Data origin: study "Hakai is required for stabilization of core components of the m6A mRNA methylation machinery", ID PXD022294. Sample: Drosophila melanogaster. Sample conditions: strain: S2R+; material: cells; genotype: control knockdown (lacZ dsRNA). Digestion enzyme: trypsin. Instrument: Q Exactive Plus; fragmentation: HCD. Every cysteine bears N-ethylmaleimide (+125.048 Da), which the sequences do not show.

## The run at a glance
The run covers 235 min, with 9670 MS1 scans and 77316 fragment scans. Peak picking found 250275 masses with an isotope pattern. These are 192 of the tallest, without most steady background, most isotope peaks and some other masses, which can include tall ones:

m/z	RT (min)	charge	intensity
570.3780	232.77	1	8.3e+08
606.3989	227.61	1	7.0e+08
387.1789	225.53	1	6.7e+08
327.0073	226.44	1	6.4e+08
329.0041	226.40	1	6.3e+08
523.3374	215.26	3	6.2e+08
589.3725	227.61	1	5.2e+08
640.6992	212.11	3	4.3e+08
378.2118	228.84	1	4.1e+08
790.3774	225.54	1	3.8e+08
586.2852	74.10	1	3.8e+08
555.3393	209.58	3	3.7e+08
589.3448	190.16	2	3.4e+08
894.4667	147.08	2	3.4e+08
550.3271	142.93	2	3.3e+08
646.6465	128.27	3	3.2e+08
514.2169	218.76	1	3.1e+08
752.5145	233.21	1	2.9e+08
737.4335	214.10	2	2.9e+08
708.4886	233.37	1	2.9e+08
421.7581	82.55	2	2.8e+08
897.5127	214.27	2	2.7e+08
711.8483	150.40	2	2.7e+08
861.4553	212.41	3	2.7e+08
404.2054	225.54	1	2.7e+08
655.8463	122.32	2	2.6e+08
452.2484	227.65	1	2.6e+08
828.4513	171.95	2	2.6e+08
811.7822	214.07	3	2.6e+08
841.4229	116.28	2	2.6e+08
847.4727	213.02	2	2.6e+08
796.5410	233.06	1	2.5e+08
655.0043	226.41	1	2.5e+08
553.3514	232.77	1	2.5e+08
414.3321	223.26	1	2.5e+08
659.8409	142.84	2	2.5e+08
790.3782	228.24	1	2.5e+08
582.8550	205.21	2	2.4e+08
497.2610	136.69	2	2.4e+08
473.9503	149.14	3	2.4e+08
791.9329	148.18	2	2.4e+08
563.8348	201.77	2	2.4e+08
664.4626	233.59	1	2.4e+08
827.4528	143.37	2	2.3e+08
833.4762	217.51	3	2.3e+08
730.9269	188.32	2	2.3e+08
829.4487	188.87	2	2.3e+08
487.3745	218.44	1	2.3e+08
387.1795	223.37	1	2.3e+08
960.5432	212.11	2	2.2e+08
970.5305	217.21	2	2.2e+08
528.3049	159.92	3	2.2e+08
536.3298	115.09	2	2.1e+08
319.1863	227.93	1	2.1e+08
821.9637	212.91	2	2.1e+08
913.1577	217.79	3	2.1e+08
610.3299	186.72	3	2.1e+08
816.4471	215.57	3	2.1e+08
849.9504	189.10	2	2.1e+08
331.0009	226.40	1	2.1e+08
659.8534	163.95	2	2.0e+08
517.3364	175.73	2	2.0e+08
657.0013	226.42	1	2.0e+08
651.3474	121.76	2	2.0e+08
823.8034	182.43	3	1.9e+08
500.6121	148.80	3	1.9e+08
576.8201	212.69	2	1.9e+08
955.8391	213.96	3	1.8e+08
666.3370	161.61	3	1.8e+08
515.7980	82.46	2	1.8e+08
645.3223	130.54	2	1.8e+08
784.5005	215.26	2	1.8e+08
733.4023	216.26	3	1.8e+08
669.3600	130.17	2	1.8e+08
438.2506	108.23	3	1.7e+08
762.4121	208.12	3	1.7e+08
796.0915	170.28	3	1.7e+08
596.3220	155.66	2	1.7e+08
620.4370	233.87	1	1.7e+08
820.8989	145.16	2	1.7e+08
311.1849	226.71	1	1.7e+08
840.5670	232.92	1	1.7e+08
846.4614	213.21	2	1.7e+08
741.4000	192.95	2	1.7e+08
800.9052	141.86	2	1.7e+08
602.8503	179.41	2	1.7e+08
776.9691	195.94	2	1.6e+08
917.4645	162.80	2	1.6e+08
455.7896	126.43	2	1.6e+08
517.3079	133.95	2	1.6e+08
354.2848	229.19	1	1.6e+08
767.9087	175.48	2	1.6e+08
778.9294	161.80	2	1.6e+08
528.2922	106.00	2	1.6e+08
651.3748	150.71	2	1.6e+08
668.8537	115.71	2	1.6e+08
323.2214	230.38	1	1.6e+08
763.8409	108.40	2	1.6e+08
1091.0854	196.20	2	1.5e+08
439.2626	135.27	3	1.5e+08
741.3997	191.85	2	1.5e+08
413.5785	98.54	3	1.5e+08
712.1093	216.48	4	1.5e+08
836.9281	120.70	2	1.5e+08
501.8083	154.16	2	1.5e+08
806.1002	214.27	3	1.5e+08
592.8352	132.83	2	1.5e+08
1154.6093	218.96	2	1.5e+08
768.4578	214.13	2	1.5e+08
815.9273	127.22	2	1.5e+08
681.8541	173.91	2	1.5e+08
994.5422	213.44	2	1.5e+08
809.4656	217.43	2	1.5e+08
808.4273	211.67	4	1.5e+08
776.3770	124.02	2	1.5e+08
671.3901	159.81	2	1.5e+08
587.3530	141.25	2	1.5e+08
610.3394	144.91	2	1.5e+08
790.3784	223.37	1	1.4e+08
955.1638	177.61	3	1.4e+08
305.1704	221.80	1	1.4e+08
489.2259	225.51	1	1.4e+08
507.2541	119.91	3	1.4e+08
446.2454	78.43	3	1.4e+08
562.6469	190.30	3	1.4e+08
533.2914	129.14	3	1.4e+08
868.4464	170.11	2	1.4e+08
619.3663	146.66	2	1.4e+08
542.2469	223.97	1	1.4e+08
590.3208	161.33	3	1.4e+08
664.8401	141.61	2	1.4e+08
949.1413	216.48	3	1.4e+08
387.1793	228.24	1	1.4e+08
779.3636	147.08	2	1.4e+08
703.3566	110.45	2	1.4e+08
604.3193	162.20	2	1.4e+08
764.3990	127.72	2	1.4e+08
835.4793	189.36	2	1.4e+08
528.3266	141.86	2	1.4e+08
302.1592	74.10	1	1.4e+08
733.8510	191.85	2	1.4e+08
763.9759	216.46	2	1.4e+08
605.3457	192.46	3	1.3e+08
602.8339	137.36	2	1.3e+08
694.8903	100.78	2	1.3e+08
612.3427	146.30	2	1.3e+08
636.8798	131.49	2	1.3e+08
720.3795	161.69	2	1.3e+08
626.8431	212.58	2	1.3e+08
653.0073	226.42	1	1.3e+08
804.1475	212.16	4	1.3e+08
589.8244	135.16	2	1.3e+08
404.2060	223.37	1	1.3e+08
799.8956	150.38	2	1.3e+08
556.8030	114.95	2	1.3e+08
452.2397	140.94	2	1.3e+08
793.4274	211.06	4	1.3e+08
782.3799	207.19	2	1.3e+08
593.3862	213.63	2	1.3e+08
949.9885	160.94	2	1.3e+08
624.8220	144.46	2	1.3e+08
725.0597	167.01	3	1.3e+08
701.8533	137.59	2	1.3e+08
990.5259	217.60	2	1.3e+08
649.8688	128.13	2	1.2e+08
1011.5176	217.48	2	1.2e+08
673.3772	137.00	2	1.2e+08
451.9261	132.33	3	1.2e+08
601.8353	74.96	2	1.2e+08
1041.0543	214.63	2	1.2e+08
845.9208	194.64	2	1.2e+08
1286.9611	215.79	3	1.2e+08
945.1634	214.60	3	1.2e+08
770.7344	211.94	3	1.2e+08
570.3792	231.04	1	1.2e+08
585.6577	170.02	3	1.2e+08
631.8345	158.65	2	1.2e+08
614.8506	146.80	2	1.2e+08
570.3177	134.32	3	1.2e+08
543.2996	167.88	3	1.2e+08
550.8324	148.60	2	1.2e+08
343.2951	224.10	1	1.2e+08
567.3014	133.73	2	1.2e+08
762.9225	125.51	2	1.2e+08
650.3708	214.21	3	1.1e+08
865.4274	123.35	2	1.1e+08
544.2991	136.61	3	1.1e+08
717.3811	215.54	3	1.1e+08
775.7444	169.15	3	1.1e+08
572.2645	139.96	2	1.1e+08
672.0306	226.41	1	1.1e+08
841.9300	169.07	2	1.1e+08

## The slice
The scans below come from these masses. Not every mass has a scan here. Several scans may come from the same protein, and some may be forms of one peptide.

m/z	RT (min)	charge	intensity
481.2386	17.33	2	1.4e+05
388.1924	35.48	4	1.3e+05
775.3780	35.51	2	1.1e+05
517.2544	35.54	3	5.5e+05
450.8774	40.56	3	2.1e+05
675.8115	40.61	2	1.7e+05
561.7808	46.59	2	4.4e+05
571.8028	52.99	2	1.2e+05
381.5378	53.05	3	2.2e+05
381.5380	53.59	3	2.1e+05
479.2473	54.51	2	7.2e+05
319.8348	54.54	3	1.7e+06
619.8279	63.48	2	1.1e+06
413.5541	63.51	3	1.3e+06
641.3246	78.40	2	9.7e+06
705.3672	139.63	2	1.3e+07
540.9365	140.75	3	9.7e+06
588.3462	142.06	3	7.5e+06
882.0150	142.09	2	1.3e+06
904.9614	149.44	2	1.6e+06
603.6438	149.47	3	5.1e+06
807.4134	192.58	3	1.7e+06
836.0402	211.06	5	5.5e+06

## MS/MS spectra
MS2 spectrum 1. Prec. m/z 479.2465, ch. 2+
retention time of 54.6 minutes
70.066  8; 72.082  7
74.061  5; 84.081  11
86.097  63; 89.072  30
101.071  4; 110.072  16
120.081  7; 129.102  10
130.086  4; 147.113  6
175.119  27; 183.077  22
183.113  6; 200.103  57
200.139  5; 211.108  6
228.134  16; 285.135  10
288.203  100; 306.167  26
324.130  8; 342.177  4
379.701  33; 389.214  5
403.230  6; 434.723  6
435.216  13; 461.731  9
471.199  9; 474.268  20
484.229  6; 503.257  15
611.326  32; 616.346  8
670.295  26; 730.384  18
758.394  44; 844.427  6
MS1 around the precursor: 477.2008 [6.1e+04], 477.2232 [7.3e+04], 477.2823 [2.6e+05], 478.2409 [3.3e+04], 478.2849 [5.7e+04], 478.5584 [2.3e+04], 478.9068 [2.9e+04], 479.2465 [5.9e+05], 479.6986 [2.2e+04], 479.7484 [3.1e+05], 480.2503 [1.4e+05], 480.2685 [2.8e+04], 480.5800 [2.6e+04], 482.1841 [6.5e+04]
Possible identities:
1) AQFHADLR - 0.99
Protein: SD03094p (mop, Q960G3)
Ion assignments:
175.119 y1 +R
288.203 y2 +L
403.230 y3 +D
474.268 y4 +A
611.326 y5 +H
306.167 y5++
758.394 y6 +F
379.701 y6++
200.103 b2 +AQ
484.229 b4 +FH
670.295 b6 +AD
434.723 y7-H2O++
435.216 y7-NH3++
183.077 b2-NH3
285.135 internal-FH
324.130 internal-HAD
471.199 internal-FHAD
86.097 imm(L/I)
101.071 imm(Q)
110.072 imm(H)
120.081 imm(F)

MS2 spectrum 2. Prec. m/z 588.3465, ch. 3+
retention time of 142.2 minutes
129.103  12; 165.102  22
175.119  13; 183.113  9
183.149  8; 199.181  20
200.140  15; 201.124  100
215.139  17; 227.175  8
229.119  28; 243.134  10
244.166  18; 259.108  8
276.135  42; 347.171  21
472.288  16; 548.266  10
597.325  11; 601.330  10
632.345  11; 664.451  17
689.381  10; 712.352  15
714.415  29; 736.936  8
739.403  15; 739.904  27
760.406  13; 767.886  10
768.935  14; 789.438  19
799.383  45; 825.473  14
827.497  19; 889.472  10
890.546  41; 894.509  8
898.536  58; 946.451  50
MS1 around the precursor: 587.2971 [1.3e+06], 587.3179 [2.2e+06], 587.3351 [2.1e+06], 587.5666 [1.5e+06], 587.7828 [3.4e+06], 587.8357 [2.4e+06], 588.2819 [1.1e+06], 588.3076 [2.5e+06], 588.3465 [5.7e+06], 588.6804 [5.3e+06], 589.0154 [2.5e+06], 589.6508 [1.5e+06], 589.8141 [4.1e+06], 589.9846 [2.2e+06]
Possible identities:
1) ILARPLPEIQQLM[Oxidation]PK - 0.99
Protein: SD03094p (mop, Q960G3)
Ion assignments:
244.166 y2 +PK
632.345 y5 +QLM[Oxidation]
760.406 y6 +Q
768.935 y13++
825.473 y14++ +L
227.175 b2 +IL
664.451 b6
890.546 b8 +PE
129.103 y1-H2O
736.936 y13-CH4SO++
199.181 a2
Probably co-isolated: FQAILEPLSR (2+), giving y1 175.119, b2 276.135, b3 347.171, y4 472.288, y5 601.330, y6 714.415, y7 827.497, y8 898.536

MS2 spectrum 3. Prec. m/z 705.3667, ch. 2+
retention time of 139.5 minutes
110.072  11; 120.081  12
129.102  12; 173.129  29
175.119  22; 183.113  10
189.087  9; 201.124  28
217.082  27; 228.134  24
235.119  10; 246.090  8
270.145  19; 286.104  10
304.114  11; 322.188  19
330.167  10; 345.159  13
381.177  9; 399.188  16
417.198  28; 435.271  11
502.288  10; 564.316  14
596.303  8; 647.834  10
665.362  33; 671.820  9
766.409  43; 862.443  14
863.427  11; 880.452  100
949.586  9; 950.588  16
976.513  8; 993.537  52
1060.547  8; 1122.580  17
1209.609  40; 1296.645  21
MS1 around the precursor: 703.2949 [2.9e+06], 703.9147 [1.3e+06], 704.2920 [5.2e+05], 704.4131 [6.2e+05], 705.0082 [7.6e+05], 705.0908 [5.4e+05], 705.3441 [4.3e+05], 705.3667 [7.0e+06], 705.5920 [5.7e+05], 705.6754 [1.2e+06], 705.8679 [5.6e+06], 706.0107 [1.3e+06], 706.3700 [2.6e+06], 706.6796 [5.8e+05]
Possible identities:
1) LSSELNTTEIFR - 0.99
Protein: SD03094p (mop, Q960G3)
Ion assignments:
175.119 y1 +R
322.188 y2 +F
435.271 y3 +I
564.316 y4 +E
665.362 y5 +T
766.409 y6 +T
880.452 y7 +N
993.537 y8 +L
1122.580 y9 +E
1209.609 y10 +S
1296.645 y11 +S
201.124 b2 +LS
417.198 b4 +SE
862.443 y7-H2O
863.427 y7-NH3
976.513 y8-NH3
596.303 y10-H2O++
183.113 b2-H2O
270.145 b3-H2O
399.188 b4-H2O
173.129 a2
189.087 internal-SE-CO
217.082 internal-SE
228.134 internal-LN
286.104 internal-SSE-H2O
304.114 internal-SSE
330.167 internal-SEL
120.081 imm(F)

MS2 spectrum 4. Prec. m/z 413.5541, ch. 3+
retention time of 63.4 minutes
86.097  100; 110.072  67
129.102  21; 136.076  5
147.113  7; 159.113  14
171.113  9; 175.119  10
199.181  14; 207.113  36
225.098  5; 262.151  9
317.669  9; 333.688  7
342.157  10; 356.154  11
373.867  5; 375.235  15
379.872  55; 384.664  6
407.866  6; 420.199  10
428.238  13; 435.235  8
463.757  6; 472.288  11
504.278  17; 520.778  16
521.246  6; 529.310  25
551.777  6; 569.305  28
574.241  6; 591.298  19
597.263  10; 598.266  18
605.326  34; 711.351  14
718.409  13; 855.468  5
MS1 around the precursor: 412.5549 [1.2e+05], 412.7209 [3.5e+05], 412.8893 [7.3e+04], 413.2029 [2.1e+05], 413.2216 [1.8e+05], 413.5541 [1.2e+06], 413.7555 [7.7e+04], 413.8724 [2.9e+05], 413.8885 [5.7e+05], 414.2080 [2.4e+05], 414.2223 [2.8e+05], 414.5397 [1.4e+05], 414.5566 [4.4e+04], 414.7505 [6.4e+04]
Possible identities:
1) TPNAHITELSR - 0.99
Protein: SD03094p (mop, Q960G3)
Ion assignments:
175.119 y1 +R
262.151 y2 +S
375.235 y3 +L
504.278 y4 +E
605.326 y5 +T
718.409 y6 +I
855.468 y7 +H
428.238 y7++
463.757 y8++ +A
520.778 y9++ +N
569.305 y10++ +P
379.872 y10+++
521.246 b5
317.669 b6++ +I
171.113 a2
420.199 internal-PNAH
86.097 imm(L/I)
110.072 imm(H)

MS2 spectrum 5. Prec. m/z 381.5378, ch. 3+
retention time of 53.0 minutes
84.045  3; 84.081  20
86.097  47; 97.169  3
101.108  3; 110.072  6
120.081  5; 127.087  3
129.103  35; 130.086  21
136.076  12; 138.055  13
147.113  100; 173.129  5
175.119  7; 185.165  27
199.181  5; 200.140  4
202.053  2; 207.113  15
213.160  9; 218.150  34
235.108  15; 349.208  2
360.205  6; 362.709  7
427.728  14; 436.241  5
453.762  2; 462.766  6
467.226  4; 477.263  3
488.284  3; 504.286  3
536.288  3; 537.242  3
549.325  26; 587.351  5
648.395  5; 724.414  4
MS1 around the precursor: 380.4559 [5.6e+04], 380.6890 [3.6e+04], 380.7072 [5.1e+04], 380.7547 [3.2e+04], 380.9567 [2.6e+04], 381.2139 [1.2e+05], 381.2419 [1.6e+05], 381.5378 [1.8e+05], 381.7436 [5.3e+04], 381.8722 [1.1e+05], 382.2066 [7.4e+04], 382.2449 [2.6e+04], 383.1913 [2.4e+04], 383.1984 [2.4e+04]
Possible identities:
1) AM[Oxidation]SLHVNNLK - 0.99
Protein: SD03094p (mop, Q960G3)
Ion assignments:
147.113 y1 +K
488.284 y4 +NNL
587.351 y5 +V
724.414 y6 +H
362.709 y6++
462.766 y8++ +SL
536.288 y9++ +M[Oxidation]
129.103 y1-H2O
130.086 y1-NH3
453.762 y8-H2O++
504.286 y9-CH4SO++
360.205 precursor-CH4SO+++
84.081 imm(K-NH3)
86.097 imm(L/I)
101.108 imm(K)
110.072 imm(H)

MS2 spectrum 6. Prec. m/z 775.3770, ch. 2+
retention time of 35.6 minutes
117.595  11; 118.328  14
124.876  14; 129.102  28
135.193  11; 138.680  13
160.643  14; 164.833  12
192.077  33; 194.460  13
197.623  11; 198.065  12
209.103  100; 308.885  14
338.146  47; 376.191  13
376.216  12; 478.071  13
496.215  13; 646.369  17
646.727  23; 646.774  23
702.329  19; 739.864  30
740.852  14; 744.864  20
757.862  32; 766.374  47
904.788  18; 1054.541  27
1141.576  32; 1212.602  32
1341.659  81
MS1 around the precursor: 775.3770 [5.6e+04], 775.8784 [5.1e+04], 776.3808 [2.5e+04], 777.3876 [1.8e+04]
Possible identities:
1) AHEASSLYSEEKAK - 0.90
Protein: SD03094p (mop, Q960G3)
Ion assignments:
1054.541 y9
1141.576 y10 +S
1212.602 y11 +A
1341.659 y12 +E
739.864 y13++ +H
209.103 b2 +AH
338.146 b3 +E
496.215 b5 +AS
702.329 b13++
129.102 y1-H2O
766.374 precursor-H2O++

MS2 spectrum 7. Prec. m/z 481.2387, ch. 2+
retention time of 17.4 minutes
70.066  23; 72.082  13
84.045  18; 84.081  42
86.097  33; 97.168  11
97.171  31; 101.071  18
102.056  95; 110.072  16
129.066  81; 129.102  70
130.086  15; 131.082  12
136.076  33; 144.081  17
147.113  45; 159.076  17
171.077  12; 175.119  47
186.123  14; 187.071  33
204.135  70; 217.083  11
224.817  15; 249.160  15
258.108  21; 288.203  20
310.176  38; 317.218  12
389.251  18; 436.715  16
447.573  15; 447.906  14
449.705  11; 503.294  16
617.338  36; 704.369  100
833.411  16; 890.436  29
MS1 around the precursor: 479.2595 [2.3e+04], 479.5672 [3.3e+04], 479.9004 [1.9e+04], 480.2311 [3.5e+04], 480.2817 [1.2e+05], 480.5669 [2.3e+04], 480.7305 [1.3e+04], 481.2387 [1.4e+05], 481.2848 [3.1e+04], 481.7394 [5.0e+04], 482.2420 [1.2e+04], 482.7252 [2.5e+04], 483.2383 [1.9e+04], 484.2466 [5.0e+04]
Possible identities:
1) AGESNNTLR - 0.99
Protein: SD03094p (mop, Q960G3)
Ion assignments:
175.119 y1 +R
288.203 y2 +L
389.251 y3 +T
503.294 y4 +N
617.338 y5 +N
704.369 y6 +S
833.411 y7 +E
890.436 y8 +G
129.066 b2 +AG
258.108 b3 +E
436.715 y8-H2O++
101.071 a2
84.045 imm(E-H2O)
86.097 imm(L/I)
102.056 imm(E)

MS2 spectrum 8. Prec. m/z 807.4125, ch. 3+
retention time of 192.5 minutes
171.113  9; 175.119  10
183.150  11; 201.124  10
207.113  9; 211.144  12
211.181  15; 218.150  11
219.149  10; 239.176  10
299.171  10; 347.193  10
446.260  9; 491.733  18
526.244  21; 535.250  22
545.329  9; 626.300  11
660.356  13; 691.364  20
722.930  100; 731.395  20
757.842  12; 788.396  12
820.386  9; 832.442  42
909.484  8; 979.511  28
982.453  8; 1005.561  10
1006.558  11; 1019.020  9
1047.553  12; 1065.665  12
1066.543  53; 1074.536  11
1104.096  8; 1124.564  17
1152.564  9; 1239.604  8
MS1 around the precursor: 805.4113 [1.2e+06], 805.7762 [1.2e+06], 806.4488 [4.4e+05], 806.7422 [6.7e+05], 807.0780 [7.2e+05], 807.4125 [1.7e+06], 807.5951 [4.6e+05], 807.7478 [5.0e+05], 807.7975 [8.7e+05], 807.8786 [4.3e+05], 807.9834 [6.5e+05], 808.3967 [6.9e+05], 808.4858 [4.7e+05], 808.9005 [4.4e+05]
Possible identities:
1) GLPDQREINESLSFTADVVEAK picked at isotope +2 - 0.99
Protein: SD03094p (mop, Q960G3)
Ion assignments:
218.150 y2 +AK
347.193 y3 +E
446.260 y4 +V
545.329 y5 +V
660.356 y6 +D
731.395 y7 +A
832.442 y8 +T
979.511 y9 +F
1066.543 y10 +S
1124.564 y20++
171.113 b2 +GL
909.484 b8
1152.564 b10 +NE
1239.604 b11 +S
201.124 y2-NH3

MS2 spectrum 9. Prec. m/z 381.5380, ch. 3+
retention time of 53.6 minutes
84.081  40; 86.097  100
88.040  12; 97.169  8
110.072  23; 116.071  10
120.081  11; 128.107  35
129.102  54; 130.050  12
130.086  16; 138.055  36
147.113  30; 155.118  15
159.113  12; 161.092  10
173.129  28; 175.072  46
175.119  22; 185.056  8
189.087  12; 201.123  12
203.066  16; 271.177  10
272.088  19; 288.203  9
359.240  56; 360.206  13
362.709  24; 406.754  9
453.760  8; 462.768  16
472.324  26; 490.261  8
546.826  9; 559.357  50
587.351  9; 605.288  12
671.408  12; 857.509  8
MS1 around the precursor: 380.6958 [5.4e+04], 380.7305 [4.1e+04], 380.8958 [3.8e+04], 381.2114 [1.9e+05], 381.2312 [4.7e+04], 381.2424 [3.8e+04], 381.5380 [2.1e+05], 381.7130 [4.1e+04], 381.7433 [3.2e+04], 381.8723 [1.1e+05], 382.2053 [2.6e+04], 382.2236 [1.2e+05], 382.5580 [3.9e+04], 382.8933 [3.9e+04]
Same precursor as scan 5. Shared peaks include that scan's y1, y5, y6++ and y8++.
Possible identities:
1) AM[Oxidation]SLHVNNLK - 0.90
Protein: SD03094p (mop, Q960G3)
Ion assignments:
147.113 y1 +K
587.351 y5
362.709 y6++ +H
462.768 y8++ +SL
129.102 y1-H2O
130.086 y1-NH3
453.760 y8-H2O++
360.206 precursor-CH4SO+++
84.081 imm(K-NH3)
86.097 imm(L/I)
110.072 imm(H)

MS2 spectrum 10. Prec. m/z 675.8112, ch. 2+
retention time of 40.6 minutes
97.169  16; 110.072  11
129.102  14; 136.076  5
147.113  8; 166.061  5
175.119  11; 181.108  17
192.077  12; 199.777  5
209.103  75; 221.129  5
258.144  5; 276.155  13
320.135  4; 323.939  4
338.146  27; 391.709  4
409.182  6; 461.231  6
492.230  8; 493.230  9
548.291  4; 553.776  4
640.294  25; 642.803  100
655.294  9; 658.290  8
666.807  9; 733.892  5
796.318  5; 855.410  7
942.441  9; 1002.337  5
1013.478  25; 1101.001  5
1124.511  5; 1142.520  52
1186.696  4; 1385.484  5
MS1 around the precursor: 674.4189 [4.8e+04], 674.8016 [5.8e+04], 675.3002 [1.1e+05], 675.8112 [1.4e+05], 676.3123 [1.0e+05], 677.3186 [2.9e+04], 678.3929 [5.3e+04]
Relative to scan 6, this peptide measures about 199.13 Da lighter. Shared peaks include that scan's b2 and b3. Shifted by that mass, divided by the ion's charge: scan 6's y9 to 855.410 (y7 here), y10 to 942.441 (y8 here), y11 to 1013.478 (y9 here), y12 to 1142.520 (y10 here), y13++ to 640.294 (y11++ here).
Possible identities:
1) AHEASSLYSEEK - 0.99
Protein: SD03094p (mop, Q960G3)
Ion assignments:
147.113 y1 +K
276.155 y2 +E
492.230 y4 +SE
655.294 y5 +Y
855.410 y7 +SL
942.441 y8 +S
1013.478 y9 +A
1142.520 y10 +E
640.294 y11++ +H
209.103 b2 +AH
338.146 b3 +E
409.182 b4 +A
129.102 y1-H2O
258.144 y2-H2O
1124.511 y10-H2O
320.135 b3-H2O
181.108 a2
666.807 precursor-H2O++
493.230 internal-LYSE
110.072 imm(H)
136.076 imm(Y)

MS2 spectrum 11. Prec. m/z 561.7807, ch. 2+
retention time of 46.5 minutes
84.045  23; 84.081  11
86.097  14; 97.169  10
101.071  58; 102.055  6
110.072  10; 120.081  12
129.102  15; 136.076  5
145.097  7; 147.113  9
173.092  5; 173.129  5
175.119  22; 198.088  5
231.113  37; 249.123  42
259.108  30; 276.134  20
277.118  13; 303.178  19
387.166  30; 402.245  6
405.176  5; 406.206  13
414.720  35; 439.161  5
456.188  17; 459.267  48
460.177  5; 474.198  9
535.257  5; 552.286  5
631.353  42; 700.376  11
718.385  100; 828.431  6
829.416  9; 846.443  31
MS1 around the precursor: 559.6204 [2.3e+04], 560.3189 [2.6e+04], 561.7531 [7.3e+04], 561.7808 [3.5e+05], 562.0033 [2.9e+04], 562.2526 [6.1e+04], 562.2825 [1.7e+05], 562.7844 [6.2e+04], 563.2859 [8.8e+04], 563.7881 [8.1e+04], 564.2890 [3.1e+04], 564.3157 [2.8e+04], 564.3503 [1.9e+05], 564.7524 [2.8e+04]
Possible identities:
1) EFQSATGVQR - 0.99
Protein: SD03094p (mop, Q960G3)
Ion assignments:
175.119 y1 +R
303.178 y2 +Q
402.245 y3 +V
459.267 y4 +G
631.353 y6 +AT
718.385 y7 +S
846.443 y8 +Q
277.118 b2 +EF
405.176 b3 +Q
700.376 y7-H2O
828.431 y8-H2O
829.416 y8-NH3
414.720 y8-H2O++
259.108 b2-H2O
387.166 b3-H2O
474.198 b4-H2O
102.055 a1
249.123 a2
145.097 internal-AT-CO
173.092 internal-AT
276.134 internal-FQ
84.045 imm(E-H2O)
101.071 imm(Q)
120.081 imm(F)

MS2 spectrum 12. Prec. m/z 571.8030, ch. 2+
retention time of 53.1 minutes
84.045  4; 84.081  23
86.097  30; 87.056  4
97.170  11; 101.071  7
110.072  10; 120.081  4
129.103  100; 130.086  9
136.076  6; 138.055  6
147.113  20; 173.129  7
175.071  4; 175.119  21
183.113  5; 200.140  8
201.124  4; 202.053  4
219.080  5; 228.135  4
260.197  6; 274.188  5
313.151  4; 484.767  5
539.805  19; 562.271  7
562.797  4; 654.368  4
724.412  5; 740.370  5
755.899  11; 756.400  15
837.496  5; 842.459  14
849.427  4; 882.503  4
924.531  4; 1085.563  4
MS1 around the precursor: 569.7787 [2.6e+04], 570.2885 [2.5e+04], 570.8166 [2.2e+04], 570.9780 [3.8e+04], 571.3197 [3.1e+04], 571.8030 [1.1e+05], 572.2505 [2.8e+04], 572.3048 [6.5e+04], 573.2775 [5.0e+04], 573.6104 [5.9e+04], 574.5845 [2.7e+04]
Possible identities:
1) AM[Oxidation]SLHVNNLK - 0.99
Protein: SD03094p (mop, Q960G3)
Ion assignments:
147.113 y1 +K
260.197 y2 +L
724.412 y6
837.496 y7 +L
924.531 y8 +S
219.080 b2 +AM[Oxidation]
129.103 y1-H2O
130.086 y1-NH3
539.805 precursor-CH4SO++
562.797 precursor-H2O++
84.081 imm(K-NH3)
86.097 imm(L/I)
87.056 imm(N)
110.072 imm(H)

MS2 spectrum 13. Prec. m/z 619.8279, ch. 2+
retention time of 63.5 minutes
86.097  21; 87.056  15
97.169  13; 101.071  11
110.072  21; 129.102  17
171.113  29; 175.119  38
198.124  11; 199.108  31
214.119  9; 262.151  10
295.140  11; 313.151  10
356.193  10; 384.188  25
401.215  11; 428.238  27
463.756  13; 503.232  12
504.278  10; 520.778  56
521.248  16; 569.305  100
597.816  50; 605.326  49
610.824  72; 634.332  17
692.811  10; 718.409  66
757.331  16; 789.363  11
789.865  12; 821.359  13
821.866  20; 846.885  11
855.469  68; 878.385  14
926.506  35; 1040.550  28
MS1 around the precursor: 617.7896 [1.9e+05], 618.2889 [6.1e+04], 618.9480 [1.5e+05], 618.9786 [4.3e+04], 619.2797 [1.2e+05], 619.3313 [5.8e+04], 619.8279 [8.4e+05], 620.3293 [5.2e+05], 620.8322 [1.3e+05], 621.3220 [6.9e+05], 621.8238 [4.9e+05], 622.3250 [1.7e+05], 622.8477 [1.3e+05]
Same neutral mass as scan 4, in a different charge state and at about the same time. Shared peaks include that scan's y4, y5, y6, y7, y7++, y8++, y9++ and y10++.
Possible identities:
1) TPNAHITELSR - 0.99
Protein: SD03094p (mop, Q960G3)
Ion assignments:
175.119 y1 +R
262.151 y2 +S
504.278 y4 +EL
605.326 y5 +T
718.409 y6 +I
855.469 y7 +H
428.238 y7++
926.506 y8 +A
463.756 y8++
1040.550 y9 +N
520.778 y9++
569.305 y10++ +P
199.108 b2 +TP
313.151 b3 +N
384.188 b4 +A
521.248 b5 +H
634.332 b6 +I
295.140 b3-H2O
503.232 b5-H2O
171.113 a2
356.193 a4
610.824 precursor-H2O++
86.097 imm(L/I)
87.056 imm(N)
110.072 imm(H)

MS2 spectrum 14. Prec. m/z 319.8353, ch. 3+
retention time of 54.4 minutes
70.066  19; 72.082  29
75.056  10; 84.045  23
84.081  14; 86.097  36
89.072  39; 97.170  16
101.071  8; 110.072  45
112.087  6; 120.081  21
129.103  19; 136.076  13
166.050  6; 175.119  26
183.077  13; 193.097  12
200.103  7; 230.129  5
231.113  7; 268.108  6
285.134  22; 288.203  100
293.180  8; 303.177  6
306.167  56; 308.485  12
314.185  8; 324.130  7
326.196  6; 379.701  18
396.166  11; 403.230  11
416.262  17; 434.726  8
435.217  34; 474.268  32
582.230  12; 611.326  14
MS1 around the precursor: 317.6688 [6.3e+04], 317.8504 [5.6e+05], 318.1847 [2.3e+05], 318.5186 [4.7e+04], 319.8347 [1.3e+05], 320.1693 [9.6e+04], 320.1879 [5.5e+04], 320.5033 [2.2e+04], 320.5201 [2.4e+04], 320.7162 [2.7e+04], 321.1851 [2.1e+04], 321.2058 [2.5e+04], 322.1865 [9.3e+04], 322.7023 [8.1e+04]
The same neutral mass as scan 1, at another charge and at about the same time. Shared peaks include that scan's b2, y1, y2, y3, y4, y5, y5++ and y6++.
Possible identities:
1) AQFHADLR - 0.99
Protein: SD03094p (mop, Q960G3)
Ion assignments:
175.119 y1 +R
288.203 y2 +L
403.230 y3 +D
474.268 y4 +A
611.326 y5 +H
306.167 y5++
379.701 y6++ +F
200.103 b2 +AQ
434.726 y7-H2O++
435.217 y7-NH3++
183.077 b2-NH3
285.134 internal-FH
324.130 internal-HAD
84.045 imm(Q-NH3)
86.097 imm(L/I)
101.071 imm(Q)
110.072 imm(H)
112.087 imm(R-NH3)
120.081 imm(F)

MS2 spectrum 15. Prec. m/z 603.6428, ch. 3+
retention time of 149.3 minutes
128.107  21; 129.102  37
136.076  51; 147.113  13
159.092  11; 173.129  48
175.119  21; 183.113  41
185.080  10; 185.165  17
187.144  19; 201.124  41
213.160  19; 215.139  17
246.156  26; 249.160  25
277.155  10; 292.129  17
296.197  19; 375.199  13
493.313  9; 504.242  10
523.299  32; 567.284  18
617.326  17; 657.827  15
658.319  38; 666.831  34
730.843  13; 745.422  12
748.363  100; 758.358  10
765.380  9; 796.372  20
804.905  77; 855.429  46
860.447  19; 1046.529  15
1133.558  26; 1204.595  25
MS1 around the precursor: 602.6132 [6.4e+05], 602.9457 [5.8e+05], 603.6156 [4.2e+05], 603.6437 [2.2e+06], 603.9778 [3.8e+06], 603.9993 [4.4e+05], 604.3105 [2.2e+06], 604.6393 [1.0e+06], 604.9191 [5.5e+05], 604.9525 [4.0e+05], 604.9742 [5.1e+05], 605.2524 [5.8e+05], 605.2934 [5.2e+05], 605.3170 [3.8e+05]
Possible identities:
1) VTLYQASWDKLEEAR - 0.99
Protein: SD03094p (mop, Q960G3)
Ion assignments:
175.119 y1 +R
246.156 y2 +A
375.199 y3 +E
504.242 y4 +E
617.326 y5 +L
745.422 y6 +K
860.447 y7 +D
1046.529 y8 +W
1133.558 y9 +S
567.284 y9++
1204.595 y10 +A
666.831 y11++ +Q
748.363 y12++ +Y
804.905 y13++ +L
855.429 y14++ +T
201.124 b2 +VT
657.827 y11-H2O++
658.319 y11-NH3++
183.113 b2-H2O
296.197 b3-H2O
173.129 a2
187.144 internal-TL-CO
215.139 internal-TL
249.160 internal-LY-CO
277.155 internal-LY
292.129 internal-YQ
136.076 imm(Y)
159.092 imm(W)

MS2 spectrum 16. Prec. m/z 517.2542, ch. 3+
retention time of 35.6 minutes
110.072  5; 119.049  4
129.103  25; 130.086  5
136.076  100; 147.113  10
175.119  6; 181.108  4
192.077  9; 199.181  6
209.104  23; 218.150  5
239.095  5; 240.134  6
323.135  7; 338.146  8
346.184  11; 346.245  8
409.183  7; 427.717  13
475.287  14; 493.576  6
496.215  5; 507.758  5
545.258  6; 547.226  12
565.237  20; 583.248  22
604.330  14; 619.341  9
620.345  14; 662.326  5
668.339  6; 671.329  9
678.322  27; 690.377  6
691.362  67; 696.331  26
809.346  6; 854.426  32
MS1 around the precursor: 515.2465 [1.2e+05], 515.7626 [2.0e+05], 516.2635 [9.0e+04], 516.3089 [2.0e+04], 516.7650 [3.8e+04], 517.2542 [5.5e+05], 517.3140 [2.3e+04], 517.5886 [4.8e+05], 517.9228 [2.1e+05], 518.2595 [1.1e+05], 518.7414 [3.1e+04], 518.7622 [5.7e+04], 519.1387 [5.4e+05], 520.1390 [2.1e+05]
The same neutral mass as scan 6, in a different charge state and at about the same time. Shared peaks include scan 6's b2, b3 and b5.
Possible identities:
1) AHEASSLYSEEKAK - 0.99
Protein: SD03094p (mop, Q960G3)
Ion assignments:
147.113 y1 +K
218.150 y2 +A
346.245 y3 +K
475.287 y4 +E
604.330 y5 +E
691.362 y6 +S
346.184 y6++
854.426 y7 +Y
427.717 y7++
671.329 y12++
493.576 y13+++ +H
209.104 b2 +AH
338.146 b3 +E
409.183 b4 +A
496.215 b5 +S
583.248 b6 +S
696.331 b7 +L
129.103 y1-H2O
130.086 y1-NH3
662.326 y12-H2O++
565.237 b6-H2O
678.322 b7-H2O
181.108 a2
668.339 a7
110.072 imm(H)
136.076 imm(Y)

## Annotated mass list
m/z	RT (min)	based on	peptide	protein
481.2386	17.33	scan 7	AGESNNTLR	mop
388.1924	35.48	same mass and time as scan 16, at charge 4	AHEASSLYSEEKAK	mop
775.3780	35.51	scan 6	AHEASSLYSEEKAK	mop
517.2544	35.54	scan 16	AHEASSLYSEEKAK	mop
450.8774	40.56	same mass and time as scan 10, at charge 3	AHEASSLYSEEK	mop
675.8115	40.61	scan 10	AHEASSLYSEEK	mop
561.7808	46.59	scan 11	EFQSATGVQR	mop
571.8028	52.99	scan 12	AM[Oxidation]SLHVNNLK	mop
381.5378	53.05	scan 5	AM[Oxidation]SLHVNNLK	mop
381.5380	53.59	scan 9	AM[Oxidation]SLHVNNLK	mop
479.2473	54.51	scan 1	AQFHADLR	mop
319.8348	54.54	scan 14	AQFHADLR	mop
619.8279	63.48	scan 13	TPNAHITELSR	mop
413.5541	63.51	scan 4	TPNAHITELSR	mop
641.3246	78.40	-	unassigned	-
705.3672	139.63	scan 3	LSSELNTTEIFR	mop
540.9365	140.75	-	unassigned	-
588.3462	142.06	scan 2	ILARPLPEIQQLM[Oxidation]PK	mop
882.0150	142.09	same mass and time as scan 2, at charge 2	ILARPLPEIQQLM[Oxidation]PK	mop
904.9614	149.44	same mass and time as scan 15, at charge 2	VTLYQASWDKLEEAR	mop
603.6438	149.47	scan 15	VTLYQASWDKLEEAR	mop
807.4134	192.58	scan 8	GLPDQREINESLSFTADVVEAK picked at isotope +2	mop
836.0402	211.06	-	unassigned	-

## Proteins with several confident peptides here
- Scans 1, 2, 3, 4, 5, 6, 7, 8, 9, 10, 11, 12, 13, 14, 15 and 16: 11 peptides of SD03094p (mop, Q960G3). These scans cover residues 274-288, 293-314, 371-384, 477-497, 509-517, 519-555 and 572-579 of its 1838 residues.